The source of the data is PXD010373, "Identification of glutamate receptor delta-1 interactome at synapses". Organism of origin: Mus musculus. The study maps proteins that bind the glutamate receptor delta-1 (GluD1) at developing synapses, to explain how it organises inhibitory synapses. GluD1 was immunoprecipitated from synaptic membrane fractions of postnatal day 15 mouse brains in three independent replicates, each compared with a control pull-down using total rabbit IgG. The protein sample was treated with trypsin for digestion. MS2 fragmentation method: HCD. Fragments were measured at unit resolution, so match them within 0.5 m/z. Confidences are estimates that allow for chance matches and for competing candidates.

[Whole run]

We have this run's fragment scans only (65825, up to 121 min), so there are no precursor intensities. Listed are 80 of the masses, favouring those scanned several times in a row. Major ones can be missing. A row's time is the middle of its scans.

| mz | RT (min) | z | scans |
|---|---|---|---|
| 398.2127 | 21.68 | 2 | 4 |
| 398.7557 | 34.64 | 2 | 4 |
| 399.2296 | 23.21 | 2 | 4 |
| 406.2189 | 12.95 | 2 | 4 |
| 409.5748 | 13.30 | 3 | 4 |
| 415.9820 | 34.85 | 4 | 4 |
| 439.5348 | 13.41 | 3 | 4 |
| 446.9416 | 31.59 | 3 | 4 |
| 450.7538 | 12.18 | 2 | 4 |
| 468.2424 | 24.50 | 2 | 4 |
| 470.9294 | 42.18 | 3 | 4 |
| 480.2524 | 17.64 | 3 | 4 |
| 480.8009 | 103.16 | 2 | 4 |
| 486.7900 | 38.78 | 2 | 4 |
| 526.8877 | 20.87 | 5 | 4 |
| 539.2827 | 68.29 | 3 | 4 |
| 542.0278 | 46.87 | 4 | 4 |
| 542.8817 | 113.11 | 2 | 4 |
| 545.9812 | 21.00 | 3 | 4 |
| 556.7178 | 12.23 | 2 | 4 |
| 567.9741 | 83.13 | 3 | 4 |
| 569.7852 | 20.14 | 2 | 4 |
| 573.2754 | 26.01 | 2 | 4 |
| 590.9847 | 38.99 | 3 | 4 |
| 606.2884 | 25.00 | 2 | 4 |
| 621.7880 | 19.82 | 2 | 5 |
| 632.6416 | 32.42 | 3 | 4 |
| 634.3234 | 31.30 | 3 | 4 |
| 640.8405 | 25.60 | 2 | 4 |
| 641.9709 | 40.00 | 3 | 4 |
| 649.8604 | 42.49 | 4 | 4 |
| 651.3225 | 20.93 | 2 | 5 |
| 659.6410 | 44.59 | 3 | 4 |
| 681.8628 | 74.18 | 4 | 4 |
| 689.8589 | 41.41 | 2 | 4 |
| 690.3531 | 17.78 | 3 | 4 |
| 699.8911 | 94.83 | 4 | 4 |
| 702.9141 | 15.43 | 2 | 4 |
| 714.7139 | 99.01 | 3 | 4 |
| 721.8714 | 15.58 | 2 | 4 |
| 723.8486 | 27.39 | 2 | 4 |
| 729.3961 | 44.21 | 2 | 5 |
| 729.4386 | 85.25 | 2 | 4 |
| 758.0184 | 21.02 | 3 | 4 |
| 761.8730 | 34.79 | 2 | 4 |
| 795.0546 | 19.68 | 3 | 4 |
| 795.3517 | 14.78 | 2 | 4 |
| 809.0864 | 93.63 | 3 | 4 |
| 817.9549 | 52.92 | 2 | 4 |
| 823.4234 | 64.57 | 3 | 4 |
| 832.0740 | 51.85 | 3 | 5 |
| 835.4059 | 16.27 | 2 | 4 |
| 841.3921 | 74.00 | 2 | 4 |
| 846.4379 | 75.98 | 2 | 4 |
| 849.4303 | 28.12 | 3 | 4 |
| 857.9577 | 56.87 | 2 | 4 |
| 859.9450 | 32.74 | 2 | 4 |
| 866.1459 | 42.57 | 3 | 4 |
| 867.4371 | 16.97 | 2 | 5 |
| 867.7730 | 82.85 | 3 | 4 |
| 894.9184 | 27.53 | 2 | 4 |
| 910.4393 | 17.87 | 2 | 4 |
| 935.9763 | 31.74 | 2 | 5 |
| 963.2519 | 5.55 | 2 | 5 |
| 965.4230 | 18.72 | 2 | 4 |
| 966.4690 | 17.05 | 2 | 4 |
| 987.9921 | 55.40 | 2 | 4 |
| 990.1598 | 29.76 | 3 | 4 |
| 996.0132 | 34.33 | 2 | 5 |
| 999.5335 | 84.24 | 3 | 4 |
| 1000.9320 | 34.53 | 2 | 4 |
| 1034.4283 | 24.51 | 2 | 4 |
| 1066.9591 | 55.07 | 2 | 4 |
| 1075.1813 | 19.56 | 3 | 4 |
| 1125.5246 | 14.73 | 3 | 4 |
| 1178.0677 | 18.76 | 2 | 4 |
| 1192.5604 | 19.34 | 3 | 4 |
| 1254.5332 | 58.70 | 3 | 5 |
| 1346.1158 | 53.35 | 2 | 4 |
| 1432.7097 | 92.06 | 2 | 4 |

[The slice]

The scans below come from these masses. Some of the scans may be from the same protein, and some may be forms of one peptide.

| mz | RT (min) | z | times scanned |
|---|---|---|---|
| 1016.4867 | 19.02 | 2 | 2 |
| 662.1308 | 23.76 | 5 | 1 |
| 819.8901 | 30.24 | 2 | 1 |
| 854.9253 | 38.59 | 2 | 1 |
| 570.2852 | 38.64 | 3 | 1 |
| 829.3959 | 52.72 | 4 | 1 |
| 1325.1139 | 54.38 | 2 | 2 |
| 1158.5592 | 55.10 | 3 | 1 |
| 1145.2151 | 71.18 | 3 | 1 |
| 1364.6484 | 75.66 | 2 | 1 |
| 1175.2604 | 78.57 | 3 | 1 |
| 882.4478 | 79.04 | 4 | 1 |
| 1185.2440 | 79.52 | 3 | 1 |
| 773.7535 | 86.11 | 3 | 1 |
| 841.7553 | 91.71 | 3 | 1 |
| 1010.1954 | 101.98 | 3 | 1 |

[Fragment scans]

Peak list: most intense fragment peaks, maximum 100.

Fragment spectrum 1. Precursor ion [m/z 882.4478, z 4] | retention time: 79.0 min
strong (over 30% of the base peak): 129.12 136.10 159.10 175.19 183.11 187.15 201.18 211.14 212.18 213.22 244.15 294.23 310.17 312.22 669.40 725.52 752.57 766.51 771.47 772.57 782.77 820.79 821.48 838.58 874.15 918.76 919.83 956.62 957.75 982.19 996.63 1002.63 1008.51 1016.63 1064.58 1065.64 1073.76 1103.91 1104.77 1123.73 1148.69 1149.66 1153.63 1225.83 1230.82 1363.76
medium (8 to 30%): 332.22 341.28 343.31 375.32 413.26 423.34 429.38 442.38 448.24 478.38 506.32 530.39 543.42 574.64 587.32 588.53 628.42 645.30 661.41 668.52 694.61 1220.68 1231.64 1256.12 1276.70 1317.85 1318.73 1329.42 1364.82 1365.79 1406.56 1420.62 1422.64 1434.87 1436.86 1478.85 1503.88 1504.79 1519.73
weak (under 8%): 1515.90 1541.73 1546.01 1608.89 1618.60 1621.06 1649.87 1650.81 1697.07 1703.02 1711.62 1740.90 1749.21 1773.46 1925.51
Plausible peptides:
#1 GPPPEPPVPPVPGVSEDEAGGPGSADRAEIELLYK as its M+3 isotope, 85%
#2 another sequence or form, 15%
Protein: Adhesion G protein-coupled receptor L1 (Adgrl1, Q80TR1)
Assignments: 310.17: y2 | 423.34: y3 | 1618.60: y15 | 838.58: y16(2+) | 874.15: y17(2+) | 1103.91: y21(2+) | 1153.63: y22(2+) | 1230.82: y24(2+) | 820.79: y24(3+) | 918.76: y27(3+) | 1016.63: y30(3+) | 478.38: b5 | 771.47: b8 | 1064.58: b11 | 1317.85: b14 | 982.19: b21(2+) | 129.12: y1-H2O | 1515.90: b16-H2O | 136.10: imm Y | 772.57: b8+i | 1065.64: b11+i | 1318.73: b14+i

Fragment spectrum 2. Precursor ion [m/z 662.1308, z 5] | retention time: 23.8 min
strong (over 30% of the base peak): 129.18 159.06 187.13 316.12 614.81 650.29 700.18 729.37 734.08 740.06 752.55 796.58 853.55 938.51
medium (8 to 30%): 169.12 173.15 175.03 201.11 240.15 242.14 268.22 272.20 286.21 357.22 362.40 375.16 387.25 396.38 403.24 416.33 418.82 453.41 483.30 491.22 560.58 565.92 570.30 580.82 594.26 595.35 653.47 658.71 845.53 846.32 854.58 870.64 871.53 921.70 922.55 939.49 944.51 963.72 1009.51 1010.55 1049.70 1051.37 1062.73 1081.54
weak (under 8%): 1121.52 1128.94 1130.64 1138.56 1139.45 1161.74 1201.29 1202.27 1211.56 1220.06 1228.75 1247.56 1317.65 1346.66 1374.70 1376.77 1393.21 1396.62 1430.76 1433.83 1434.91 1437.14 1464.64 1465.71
Plausible peptides:
#1 DSTAPQRVPVASPSAHNISSSSGAPDRTNFPR, 90%
Protein: a variant or close relative of Serine/threonine-protein kinase MARK2 (Mark2, Q05512)
Assignments: 272.20: y2 | 453.41: y7(2+) | 1130.64: y10 | 565.92: y10(2+) | 740.06: y14(2+) | 796.58: y15(2+) | 853.55: y16(2+) | 1049.70: y20(2+) | 700.18: y20(3+) | 729.37: y21(3+) | 1128.94: y22(2+) | 375.16: b4 | 1051.37: b10 | 963.72: b29(3+) | 286.21: b3-H2O | 357.22: b4-H2O | 175.03: y1 or a2 | 658.71: prec-H2O(5+)

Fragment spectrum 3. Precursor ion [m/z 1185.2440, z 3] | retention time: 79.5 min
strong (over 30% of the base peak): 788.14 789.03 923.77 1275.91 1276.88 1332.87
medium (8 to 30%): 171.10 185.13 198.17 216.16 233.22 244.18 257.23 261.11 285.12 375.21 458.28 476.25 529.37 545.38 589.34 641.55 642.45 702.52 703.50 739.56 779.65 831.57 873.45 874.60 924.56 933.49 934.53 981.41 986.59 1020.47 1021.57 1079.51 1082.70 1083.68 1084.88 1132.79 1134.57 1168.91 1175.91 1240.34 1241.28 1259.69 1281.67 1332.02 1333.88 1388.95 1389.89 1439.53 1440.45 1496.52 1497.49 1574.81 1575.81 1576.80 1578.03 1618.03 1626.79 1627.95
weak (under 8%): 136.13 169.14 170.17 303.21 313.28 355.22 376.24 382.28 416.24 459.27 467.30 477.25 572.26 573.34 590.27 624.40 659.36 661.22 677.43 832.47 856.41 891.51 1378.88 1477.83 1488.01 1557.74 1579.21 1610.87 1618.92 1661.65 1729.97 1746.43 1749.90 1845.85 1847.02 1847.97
Plausible peptides:
#1 GGTSPYNTLIAESVGFNPSSPPVFNSPGSYREPK, 99%
Protein: Adhesion G protein-coupled receptor L1 (Adgrl1, Q80TR1)
Assignments: 244.18: y2 | 529.37: y4 | 779.65: y6 | 933.49: y8 | 467.30: y8(2+) | 1020.47: y9 | 1134.57: y10 | 1281.67: y11 | 641.55: y11(2+) | 1477.83: y13 | 739.56: y13(2+) | 1574.81: y14 | 788.14: y14(2+) | 831.57: y15(2+) | 1845.85: y17 | 923.77: y17(2+) | 1082.70: y20(2+) | 1175.91: y22(2+) | 1240.34: y23(2+) | 1275.91: y24(2+) | 1332.02: y25(2+) | 1388.95: y26(2+) | 1439.53: y27(2+) | 1496.52: y28(2+) | 1578.03: y29(2+) | 1626.79: y30(2+) | 216.16: b3 | 303.21: b4 | 677.43: b7 | 891.51: b9 | 355.22: y3-H2O | 1557.74: y14-NH3 | 198.17: b3-H2O | 285.12: b4-H2O | 382.28: b5-H2O | 545.38: b6-H2O | 659.36: b7-H2O | 873.45: b9-H2O | 986.59: b10-H2O | 136.13: imm Y | 934.53: y8+i | 1575.81: y14+i | 1847.02: y17+i

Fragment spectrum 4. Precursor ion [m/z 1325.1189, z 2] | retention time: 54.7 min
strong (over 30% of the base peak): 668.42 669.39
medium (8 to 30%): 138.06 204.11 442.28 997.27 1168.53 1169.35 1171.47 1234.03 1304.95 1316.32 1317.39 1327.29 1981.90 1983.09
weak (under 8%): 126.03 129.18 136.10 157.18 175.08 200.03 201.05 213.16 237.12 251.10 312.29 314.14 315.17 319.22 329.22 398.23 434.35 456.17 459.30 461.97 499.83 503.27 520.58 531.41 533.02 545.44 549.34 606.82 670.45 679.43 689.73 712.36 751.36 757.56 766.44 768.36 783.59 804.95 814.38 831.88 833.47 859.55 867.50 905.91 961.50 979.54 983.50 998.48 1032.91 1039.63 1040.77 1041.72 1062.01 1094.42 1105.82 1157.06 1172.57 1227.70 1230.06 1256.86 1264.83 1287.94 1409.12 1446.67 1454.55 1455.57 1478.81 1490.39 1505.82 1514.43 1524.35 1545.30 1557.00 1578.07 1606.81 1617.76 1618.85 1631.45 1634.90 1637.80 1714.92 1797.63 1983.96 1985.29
Plausible peptides:
#1 SPEAPGRLEEEAEEAAAEDPEIGPR, 90%
Protein: Arf-GAP with GTPase, ANK repeat and PH domain-containing protein 1 (Agap1, E9Q3K3)
Assignments: 175.08: y1 | 329.22: y3 | 442.28: y4 | 668.42: y6 | 983.50: y9 | 1168.53: y22(2+) | 314.14: b3 | 1981.90: b19 | 312.29: y3-NH3 | 766.44: y7-NH3 | 1316.32: prec-H2O(2+) | 669.39: y6+i | 1983.09: b19+i

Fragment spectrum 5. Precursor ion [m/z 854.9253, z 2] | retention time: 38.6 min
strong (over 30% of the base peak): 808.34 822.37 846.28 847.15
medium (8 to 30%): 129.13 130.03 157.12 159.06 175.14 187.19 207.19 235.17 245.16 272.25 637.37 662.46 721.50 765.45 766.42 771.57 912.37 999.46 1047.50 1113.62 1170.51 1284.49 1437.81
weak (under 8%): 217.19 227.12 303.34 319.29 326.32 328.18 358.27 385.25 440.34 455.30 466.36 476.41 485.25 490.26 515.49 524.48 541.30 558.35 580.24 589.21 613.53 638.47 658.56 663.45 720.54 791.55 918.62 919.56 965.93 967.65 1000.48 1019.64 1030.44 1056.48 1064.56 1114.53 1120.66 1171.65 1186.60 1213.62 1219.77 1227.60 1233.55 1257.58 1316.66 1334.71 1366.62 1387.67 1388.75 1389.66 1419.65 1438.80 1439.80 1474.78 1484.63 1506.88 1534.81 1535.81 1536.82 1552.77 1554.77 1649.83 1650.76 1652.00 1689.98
Plausible peptides:
#1 RDAFVNSQEWTLSR, 99%
Protein: Arf-GAP with GTPase, ANK repeat and PH domain-containing protein 1 (Agap1, E9Q3K3)
Assignments: 175.14: y1 | 476.41: y4 | 662.46: y5 | 791.55: y6 | 1120.66: y9 | 1219.77: y10 | 1437.81: y12 | 1552.77: y13 | 272.25: b2 | 490.26: b4 | 918.62: b8 | 1047.50: b9 | 1233.55: b10 | 1334.71: b11 | 157.12: y1-H2O | 245.16: y2-NH3 | 358.27: y3-NH3 | 1535.81: y13-NH3 | 326.32: b3-NH3 | 1316.66: b11-H2O | 129.13: a1 | 1019.64: a9 | 846.28: prec-H2O(2+) | 159.06: imm W | 663.45: y5+i | 1438.80: y12+i | 1536.82: y13-NH3+i

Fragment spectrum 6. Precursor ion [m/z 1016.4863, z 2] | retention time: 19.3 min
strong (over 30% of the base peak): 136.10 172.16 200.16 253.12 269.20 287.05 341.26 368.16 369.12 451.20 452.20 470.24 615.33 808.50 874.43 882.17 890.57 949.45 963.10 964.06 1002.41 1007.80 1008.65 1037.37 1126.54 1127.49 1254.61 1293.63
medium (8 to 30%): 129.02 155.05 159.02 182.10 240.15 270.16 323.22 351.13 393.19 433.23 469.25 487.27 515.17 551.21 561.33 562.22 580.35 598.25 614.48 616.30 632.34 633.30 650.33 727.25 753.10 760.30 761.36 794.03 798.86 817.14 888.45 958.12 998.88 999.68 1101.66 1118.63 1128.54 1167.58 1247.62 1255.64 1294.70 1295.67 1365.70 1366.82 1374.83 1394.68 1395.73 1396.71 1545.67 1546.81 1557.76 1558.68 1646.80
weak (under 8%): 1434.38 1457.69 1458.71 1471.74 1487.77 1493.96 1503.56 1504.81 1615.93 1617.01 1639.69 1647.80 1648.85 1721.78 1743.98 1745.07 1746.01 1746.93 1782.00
Plausible peptides:
#1 QASVTYQKPDKQEEFYA, 99%
Protein: Syndecan-3 (Sdc3, Q64519)
Assignments: 253.12: y2 | 515.17: y8(2+) | 1126.54: y9 | 1254.61: y10 | 1545.67: y12 | 1646.80: y13 | 200.16: b2 | 287.05: b3 | 487.27: b5 | 650.33: b6 | 1118.63: b10 | 1374.83: b12 | 817.14: b14(2+) | 890.57: b15(2+) | 1365.70: y11-NH3 | 182.10: b2-H2O | 269.20: b3-H2O | 368.16: b4-H2O | 369.12: b4-NH3 | 469.25: b5-H2O | 470.24: b5-NH3 | 632.34: b6-H2O | 760.30: b7-H2O | 888.45: b8-H2O | 1615.93: b14-NH3 | 172.16: a2 | 1007.80: prec-H2O(2+) | 136.10: imm Y | 1127.49: y9+i | 1255.64: y10+i | 1366.82: y11-NH3+i | 1546.81: y12+i | 1647.80: y13+i

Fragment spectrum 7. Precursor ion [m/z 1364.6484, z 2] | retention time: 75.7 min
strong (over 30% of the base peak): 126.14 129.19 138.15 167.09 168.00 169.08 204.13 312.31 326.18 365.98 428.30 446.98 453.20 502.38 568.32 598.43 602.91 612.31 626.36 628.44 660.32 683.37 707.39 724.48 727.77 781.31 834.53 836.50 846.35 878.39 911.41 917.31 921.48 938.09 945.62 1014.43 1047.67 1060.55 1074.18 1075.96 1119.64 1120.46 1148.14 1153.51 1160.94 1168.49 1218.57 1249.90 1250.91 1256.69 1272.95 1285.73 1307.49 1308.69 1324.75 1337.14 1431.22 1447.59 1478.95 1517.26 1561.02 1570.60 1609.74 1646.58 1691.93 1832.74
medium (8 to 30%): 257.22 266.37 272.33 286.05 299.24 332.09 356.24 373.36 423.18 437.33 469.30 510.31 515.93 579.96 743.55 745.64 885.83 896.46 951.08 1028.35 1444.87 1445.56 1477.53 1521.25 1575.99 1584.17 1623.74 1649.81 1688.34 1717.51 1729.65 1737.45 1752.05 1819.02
Plausible peptides:
#1 THSAITLGDWSDPLDPDAEAQAVYR, 90%
Protein: RasGAP-activating-like protein 1 (Rasal1, Q9Z268)
Assignments: 437.33: y3 | 707.39: y6 | 836.50: y7 | 1119.64: y10 | 1444.87: y13 | 1646.58: y15 | 1832.74: y16 | 326.18: b3 | 510.31: b5 | 724.48: b7 | 781.31: b8 | 896.46: b9 | 1609.74: b15 | 878.39: b9-H2O | 1120.46: y10+i

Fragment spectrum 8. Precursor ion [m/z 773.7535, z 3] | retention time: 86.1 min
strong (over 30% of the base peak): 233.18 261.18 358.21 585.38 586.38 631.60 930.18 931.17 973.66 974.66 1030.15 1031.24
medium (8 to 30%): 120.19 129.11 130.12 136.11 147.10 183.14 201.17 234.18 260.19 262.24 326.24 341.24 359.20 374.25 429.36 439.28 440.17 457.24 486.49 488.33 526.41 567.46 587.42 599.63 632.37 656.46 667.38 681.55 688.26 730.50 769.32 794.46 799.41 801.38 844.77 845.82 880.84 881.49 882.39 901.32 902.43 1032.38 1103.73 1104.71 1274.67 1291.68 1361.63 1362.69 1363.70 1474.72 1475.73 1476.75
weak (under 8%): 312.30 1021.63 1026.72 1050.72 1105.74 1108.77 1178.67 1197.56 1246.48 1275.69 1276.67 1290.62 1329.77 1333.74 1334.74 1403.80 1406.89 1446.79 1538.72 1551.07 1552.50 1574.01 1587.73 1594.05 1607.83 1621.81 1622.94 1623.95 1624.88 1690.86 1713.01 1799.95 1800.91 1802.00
Plausible peptides:
#1 IFLSGITEEERQFLAPPMLK, 99%
Protein: SH3 and multiple ankyrin repeat domains protein 2 (Shank2, Q80Z38)
Assignments: 147.10: y1 | 260.19: y2 | 488.33: y4 | 585.38: y5 | 656.46: y6 | 769.32: y7 | 1329.77: y11 | 1587.73: y13 | 794.46: y13(2+) | 844.77: y14(2+) | 1802.00: y15 | 901.32: y15(2+) | 930.18: y16(2+) | 973.66: y17(2+) | 1030.15: y18(2+) | 1103.73: y19(2+) | 261.18: b2 | 374.25: b3 | 631.60: b6 | 1403.80: b12 | 129.11: y1-H2O | 567.46: y5-H2O | 1026.72: y9-H2O | 233.18: a2 | 120.19: imm F | 586.38: y5+i

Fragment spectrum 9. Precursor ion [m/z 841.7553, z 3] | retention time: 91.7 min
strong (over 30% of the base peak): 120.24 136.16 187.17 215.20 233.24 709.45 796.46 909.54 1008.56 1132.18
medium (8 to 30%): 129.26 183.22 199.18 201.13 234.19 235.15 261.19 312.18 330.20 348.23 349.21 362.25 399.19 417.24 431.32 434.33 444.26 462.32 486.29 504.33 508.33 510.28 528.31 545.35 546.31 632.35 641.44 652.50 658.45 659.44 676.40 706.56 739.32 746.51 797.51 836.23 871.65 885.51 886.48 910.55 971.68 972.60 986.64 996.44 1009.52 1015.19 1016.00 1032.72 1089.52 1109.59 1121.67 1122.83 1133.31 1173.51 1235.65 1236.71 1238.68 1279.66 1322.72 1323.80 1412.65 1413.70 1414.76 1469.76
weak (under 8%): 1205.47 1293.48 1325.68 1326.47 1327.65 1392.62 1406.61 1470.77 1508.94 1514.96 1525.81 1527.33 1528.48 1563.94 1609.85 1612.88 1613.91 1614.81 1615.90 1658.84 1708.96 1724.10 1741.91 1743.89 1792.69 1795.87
Plausible peptides:
#1 FLSFSSLESLSSELEQTKEFSK, 99%
Protein: Nesprin-1 (Syne1, Q6ZWR6)
Assignments: 510.28: y4 | 739.32: y6 | 434.33: y7(2+) | 996.44: y8 | 1109.59: y9 | 1238.68: y10 | 1325.68: y11 | 1412.65: y12 | 1525.81: y13 | 1612.88: y14 | 1741.91: y15 | 871.65: y15(2+) | 971.68: y17(2+) | 1015.19: y18(2+) | 1132.18: y20(2+) | 261.19: b2 | 348.23: b3 | 330.20: b3-H2O | 233.24: a2 | 120.24: imm F | 1413.70: y12+i | 1613.91: y14+i

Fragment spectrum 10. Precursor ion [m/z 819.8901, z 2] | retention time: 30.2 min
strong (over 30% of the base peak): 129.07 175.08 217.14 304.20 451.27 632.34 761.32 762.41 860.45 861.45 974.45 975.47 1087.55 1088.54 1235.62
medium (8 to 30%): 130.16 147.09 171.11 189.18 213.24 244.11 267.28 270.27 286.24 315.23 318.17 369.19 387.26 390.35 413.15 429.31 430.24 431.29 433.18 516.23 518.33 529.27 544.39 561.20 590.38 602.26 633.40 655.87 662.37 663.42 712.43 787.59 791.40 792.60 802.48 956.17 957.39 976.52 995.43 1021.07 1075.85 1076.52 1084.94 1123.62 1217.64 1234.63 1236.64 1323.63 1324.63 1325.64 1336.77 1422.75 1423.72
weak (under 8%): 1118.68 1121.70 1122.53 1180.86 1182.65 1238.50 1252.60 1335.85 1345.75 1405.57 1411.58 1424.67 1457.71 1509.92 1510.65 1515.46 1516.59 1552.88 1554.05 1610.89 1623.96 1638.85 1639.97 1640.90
Plausible peptides:
#1 SESTFLNVENQNTR, 99%
Protein: Protocadherin-19 (Pcdh19, Q80TF3)
Assignments: 175.08: y1 | 390.35: y3 | 518.33: y4 | 632.34: y5 | 761.32: y6 | 860.45: y7 | 974.45: y8 | 1087.55: y9 | 544.39: y9(2+) | 1234.63: y10 | 1335.85: y11 | 1422.75: y12 | 217.14: b2 | 304.20: b3 | 1121.70: b10 | 1217.64: y10-NH3 | 1405.57: y12-NH3 | 286.24: b3-H2O | 387.26: b4-H2O | 1345.75: b12-H2O | 189.18: a2 | 633.40: y5+i | 762.41: y6+i

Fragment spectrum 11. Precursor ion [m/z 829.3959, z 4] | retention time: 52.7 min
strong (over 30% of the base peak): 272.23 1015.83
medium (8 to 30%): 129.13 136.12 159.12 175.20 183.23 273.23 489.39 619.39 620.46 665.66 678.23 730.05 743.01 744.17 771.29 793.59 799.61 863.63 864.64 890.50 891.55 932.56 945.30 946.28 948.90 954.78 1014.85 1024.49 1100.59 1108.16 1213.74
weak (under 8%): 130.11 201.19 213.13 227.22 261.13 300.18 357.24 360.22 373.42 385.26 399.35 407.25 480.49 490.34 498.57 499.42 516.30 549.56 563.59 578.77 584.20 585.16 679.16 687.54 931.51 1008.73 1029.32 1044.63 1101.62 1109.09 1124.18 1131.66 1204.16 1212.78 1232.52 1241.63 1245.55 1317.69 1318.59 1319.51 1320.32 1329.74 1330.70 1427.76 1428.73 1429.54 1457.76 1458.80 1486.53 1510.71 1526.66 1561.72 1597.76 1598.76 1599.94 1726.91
Plausible peptides:
#1 DRWMNVGHEDDELKPYVEPLPDYKDPR as its M+1 isotope, 95%
#2 DRWMN[+0.9840]VGHEDDELKPYVEPLPDYKDPR, 5%
A deamidated peptide is hard to tell from a heavier isotope of the unmodified one.
Protein: Serine/threonine-protein kinase MARK2 (Mark2, Q05512)
Assignments for the leading candidate: 175.20: y1 | 793.59: y6 | 890.50: y7 | 1100.59: y9 | 1428.73: y24(2+) | 743.01: b12(2+) | 1597.76: b13 | 799.61: b13(2+) | 863.63: b14(2+) | 771.29: b19(3+) | 1318.59: b22(2+) | 272.23: y2 or b2 | 678.23: b11(2+) or y5 | 1014.85: y25(3+) or b25(3+) | 136.12: imm Y | 159.12: imm W | 891.55: y7+i | 1101.62: y9+i | 1598.76: b13+i

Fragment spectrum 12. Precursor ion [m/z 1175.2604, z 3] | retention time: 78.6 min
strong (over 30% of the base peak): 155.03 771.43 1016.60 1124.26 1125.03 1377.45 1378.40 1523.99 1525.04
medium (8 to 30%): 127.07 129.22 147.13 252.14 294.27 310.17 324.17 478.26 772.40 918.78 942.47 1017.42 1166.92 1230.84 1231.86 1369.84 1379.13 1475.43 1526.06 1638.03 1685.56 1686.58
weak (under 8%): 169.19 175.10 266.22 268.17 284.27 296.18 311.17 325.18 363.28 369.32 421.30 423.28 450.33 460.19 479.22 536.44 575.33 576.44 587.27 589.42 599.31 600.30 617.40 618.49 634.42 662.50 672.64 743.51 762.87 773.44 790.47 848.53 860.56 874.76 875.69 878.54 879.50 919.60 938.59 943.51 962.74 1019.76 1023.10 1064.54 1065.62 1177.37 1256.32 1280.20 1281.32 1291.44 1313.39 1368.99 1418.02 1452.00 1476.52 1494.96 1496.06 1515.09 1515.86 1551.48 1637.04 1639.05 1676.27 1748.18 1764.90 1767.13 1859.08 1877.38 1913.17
Plausible peptides:
#1 GPPPEPPVPPVPGVSEDEAGGPGSADRAEIELLYK, 90%
Protein: Adhesion G protein-coupled receptor L1 (Adgrl1, Q80TR1)
Assignments: 147.13: y1 | 310.17: y2 | 423.28: y3 | 536.44: y4 | 938.59: y18(2+) | 1230.84: y24(2+) | 1280.20: y25(2+) | 1377.45: y27(2+) | 918.78: y27(3+) | 1475.43: y29(2+) | 1523.99: y30(2+) | 1016.60: y30(3+) | 1637.04: y32(2+) | 1685.56: y33(2+) | 1124.26: y33(3+) | 155.03: b2 | 252.14: b3 | 478.26: b5 | 575.33: b6 | 771.43: b8 | 1064.54: b11 | 1494.96: b31(2+) | 1551.48: b32(2+) | 129.22: y1-H2O | 460.19: b5-H2O | 127.07: a2 | 479.22: b5+i | 772.40: b8+i | 1065.62: b11+i

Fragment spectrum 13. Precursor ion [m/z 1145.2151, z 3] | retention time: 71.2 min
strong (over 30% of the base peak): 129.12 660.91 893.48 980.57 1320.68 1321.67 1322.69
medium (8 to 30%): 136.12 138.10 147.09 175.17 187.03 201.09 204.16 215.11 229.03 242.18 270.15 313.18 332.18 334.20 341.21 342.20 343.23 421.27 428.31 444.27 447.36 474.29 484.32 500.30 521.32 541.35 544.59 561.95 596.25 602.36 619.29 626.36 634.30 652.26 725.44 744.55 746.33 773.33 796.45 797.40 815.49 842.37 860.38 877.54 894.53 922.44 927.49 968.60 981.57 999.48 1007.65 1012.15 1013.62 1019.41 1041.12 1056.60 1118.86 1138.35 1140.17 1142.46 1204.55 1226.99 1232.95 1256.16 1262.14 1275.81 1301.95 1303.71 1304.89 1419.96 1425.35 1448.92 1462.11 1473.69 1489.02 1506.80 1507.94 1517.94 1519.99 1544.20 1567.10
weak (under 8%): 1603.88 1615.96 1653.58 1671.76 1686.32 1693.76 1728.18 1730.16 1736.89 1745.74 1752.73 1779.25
Plausible peptides:
#1 VTDSNDNNPVFGESTYSVSVPENSPPNTPVIR as its M+1 isotope, 90%
Protein: Protocadherin-19 (Pcdh19, Q80TF3)
Assignments: 175.17: y1 | 484.32: y4 | 796.45: y7 | 893.48: y8 | 447.36: y8(2+) | 980.57: y9 | 1320.68: y12 | 660.91: y12(2+) | 1419.96: y13 | 1506.80: y14 | 201.09: b2 | 746.33: b7 | 860.38: b8 | 1056.60: b10 | 1007.65: b19(2+) | 1226.99: b23(2+) | 270.15: y2-H2O | 1303.71: y12-NH3 | 500.30: b5-NH3 | 842.37: b8-H2O | 136.12: imm Y | 894.53: y8+i | 981.57: y9+i | 1321.67: y12+i | 1507.94: y14+i

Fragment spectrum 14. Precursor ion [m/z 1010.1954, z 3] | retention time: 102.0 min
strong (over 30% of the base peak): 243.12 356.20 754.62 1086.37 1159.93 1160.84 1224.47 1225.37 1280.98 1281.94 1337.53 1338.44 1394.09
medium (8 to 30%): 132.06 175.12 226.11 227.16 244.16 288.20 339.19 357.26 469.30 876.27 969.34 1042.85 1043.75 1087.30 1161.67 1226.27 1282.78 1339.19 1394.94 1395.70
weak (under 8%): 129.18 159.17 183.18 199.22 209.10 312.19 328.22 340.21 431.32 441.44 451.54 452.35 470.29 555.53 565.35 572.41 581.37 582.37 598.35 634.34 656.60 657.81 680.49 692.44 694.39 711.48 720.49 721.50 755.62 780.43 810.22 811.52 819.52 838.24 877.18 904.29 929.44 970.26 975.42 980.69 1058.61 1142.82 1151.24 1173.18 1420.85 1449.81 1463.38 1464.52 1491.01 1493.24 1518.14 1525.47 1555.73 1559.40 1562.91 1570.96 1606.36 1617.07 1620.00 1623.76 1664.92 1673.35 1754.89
Plausible peptides:
#1 NQLLLEFSFWNEPVPRPGPNIYELR, 99%
Protein: Protein NipSnap homolog 2 (Nipsnap2, O55126)
Assignments: 175.12: y1 | 288.20: y2 | 209.10: y3(2+) | 1058.61: y9 | 656.60: y11(2+) | 754.62: y13(2+) | 876.27: y15(2+) | 969.34: y16(2+) | 1042.85: y17(2+) | 1086.37: y18(2+) | 1159.93: y19(2+) | 1224.47: y20(2+) | 1280.98: y21(2+) | 1337.53: y22(2+) | 1394.09: y23(2+) | 243.12: b2 | 356.20: b3 | 469.30: b4 | 711.48: b6 | 226.11: b2-NH3 | 339.19: b3-NH3 | 452.35: b4-NH3 | 565.35: b5-NH3 | 694.39: b6-NH3 | 328.22: a3 | 159.17: imm W | 357.26: b3+i | 470.29: b4+i

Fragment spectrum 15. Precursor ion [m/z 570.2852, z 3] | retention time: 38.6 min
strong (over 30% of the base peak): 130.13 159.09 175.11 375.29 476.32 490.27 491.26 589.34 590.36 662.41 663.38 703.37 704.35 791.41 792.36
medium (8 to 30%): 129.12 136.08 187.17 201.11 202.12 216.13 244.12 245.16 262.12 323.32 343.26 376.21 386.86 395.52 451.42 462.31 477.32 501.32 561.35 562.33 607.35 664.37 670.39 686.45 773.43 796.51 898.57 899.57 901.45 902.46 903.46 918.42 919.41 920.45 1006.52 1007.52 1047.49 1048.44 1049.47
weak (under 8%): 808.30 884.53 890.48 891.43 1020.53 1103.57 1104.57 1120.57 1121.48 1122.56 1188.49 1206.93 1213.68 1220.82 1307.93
The same neutral mass as scan 5, at another charge and at about the same time. Shared peaks include scan 5's b4, b8, b9, y1, y4, y5, y6 and y9.
Plausible peptides:
#1 RDAFVNSQEWTLSR, 99%
Protein: Arf-GAP with GTPase, ANK repeat and PH domain-containing protein 1 (Agap1, E9Q3K3)
Assignments: 175.11: y1 | 262.12: y2 | 375.29: y3 | 476.32: y4 | 662.41: y5 | 791.41: y6 | 919.41: y7 | 1006.52: y8 | 1120.57: y9 | 343.26: b3 | 490.27: b4 | 589.34: b5 | 703.37: b6 | 918.42: b8 | 1047.49: b9 | 902.46: y7-NH3 | 1103.57: y9-NH3 | 686.45: b6-NH3 | 386.86: b7-H2O(2+) | 129.12: a1 | 462.31: a4 | 890.48: a8 | 244.12: a2 or y2-H2O | 773.43: y6-H2O or b7-NH3 | 901.45: y7-H2O or b8-NH3 | 159.09: imm W | 376.21: y3+i | 477.32: y4+i | 491.26: b4+i | 792.36: y6+i | 903.46: y7-NH3+i

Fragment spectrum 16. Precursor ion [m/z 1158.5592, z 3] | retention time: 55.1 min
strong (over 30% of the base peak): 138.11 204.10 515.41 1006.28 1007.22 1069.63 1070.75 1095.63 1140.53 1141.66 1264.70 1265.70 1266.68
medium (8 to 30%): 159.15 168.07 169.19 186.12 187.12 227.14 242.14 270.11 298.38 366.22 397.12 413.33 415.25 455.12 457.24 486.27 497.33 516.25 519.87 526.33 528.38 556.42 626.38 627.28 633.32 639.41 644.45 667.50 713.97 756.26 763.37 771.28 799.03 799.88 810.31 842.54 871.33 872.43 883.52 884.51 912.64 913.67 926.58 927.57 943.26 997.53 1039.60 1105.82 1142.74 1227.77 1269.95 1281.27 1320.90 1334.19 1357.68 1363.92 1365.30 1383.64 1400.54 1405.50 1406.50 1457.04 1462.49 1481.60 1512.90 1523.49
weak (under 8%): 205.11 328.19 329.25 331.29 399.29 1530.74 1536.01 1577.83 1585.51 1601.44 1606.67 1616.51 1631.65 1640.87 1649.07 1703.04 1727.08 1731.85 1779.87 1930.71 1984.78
Plausible peptides:
#1 RHSSSGSLAWAPDDEVEADVVPEPVAGAQPAAEK as its M+1 isotope, 90%
Protein: Arf-GAP with GTPase, ANK repeat and PH domain-containing protein 1 (Agap1, E9Q3K3)
Assignments: 515.41: y5 | 842.54: y9 | 519.87: y11(2+) | 1264.70: y13 | 1363.92: y14 | 1577.83: y16 | 1649.07: y17 | 883.52: b9 | 1069.63: b10 | 1140.53: b11 | 799.03: b15(2+) | 1006.28: b19(2+) | 329.25: y3-H2O | 497.33: y5-H2O | 626.38: y6-NH3 | 159.15: imm W | 516.25: y5+i | 1070.75: b10+i | 1141.66: b11+i

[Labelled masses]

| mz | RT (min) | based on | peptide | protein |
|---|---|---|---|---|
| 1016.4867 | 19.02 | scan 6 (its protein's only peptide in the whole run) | QASVTYQKPDKQEEFYA | Sdc3 (rests on one peptide) |
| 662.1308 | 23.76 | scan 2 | DSTAPQRVPVASPSAHNISSSSGAPDRTNFPR | a variant or close relative of Mark2 |
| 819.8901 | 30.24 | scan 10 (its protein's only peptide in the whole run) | SESTFLNVENQNTR | Pcdh19 (rests on one peptide) |
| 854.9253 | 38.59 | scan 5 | RDAFVNSQEWTLSR | Agap1 |
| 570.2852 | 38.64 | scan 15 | RDAFVNSQEWTLSR | Agap1 |
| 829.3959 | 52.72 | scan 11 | DRWMNVGHEDDELKPYVEPLPDYKDPR as its M+1 isotope | Mark2 |
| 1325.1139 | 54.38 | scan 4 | SPEAPGRLEEEAEEAAAEDPEIGPR | Agap1 |
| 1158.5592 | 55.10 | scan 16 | RHSSSGSLAWAPDDEVEADVVPEPVAGAQPAAEK as its M+1 isotope | Agap1 |
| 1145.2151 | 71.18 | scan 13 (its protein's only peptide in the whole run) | VTDSNDNNPVFGESTYSVSVPENSPPNTPVIR as its M+1 isotope | Pcdh19 (rests on one peptide) |
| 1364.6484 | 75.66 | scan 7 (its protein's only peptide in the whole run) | THSAITLGDWSDPLDPDAEAQAVYR | Rasal1 (rests on one peptide) |
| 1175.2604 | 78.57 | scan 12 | GPPPEPPVPPVPGVSEDEAGGPGSADRAEIELLYK | Adgrl1 |
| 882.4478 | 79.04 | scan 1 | GPPPEPPVPPVPGVSEDEAGGPGSADRAEIELLYK as its M+3 isotope | Adgrl1 |
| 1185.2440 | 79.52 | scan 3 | GGTSPYNTLIAESVGFNPSSPPVFNSPGSYREPK | Adgrl1 |
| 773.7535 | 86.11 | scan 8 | IFLSGITEEERQFLAPPMLK | Shank2 |
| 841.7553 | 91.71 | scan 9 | FLSFSSLESLSSELEQTKEFSK | Syne1 |
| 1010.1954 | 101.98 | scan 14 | NQLLLEFSFWNEPVPRPGPNIYELR | Nipsnap2 |

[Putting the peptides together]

- Scans 1, 3 and 12: 2 peptides of Adhesion G protein-coupled receptor L1 (Adgrl1, Q80TR1). These scans cover residues 1189-1222 and 1296-1330 of its 1466 residues.
- Scans 2 and 11: 2 peptides of Serine/threonine-protein kinase MARK2 (Mark2, Q05512) or of its close relatives.
- Scans 4, 5, 15 and 16: 3 peptides of Arf-GAP with GTPase, ANK repeat and PH domain-containing protein 1 (Agap1, E9Q3K3). These scans cover residues 57-81, 160-193 and 302-315 of its 1056 residues.
- Scans 10 and 13: 2 peptides of Protocadherin-19 (Pcdh19, Q80TF3). These scans cover residues 228-259 and 828-841 of its 1145 residues.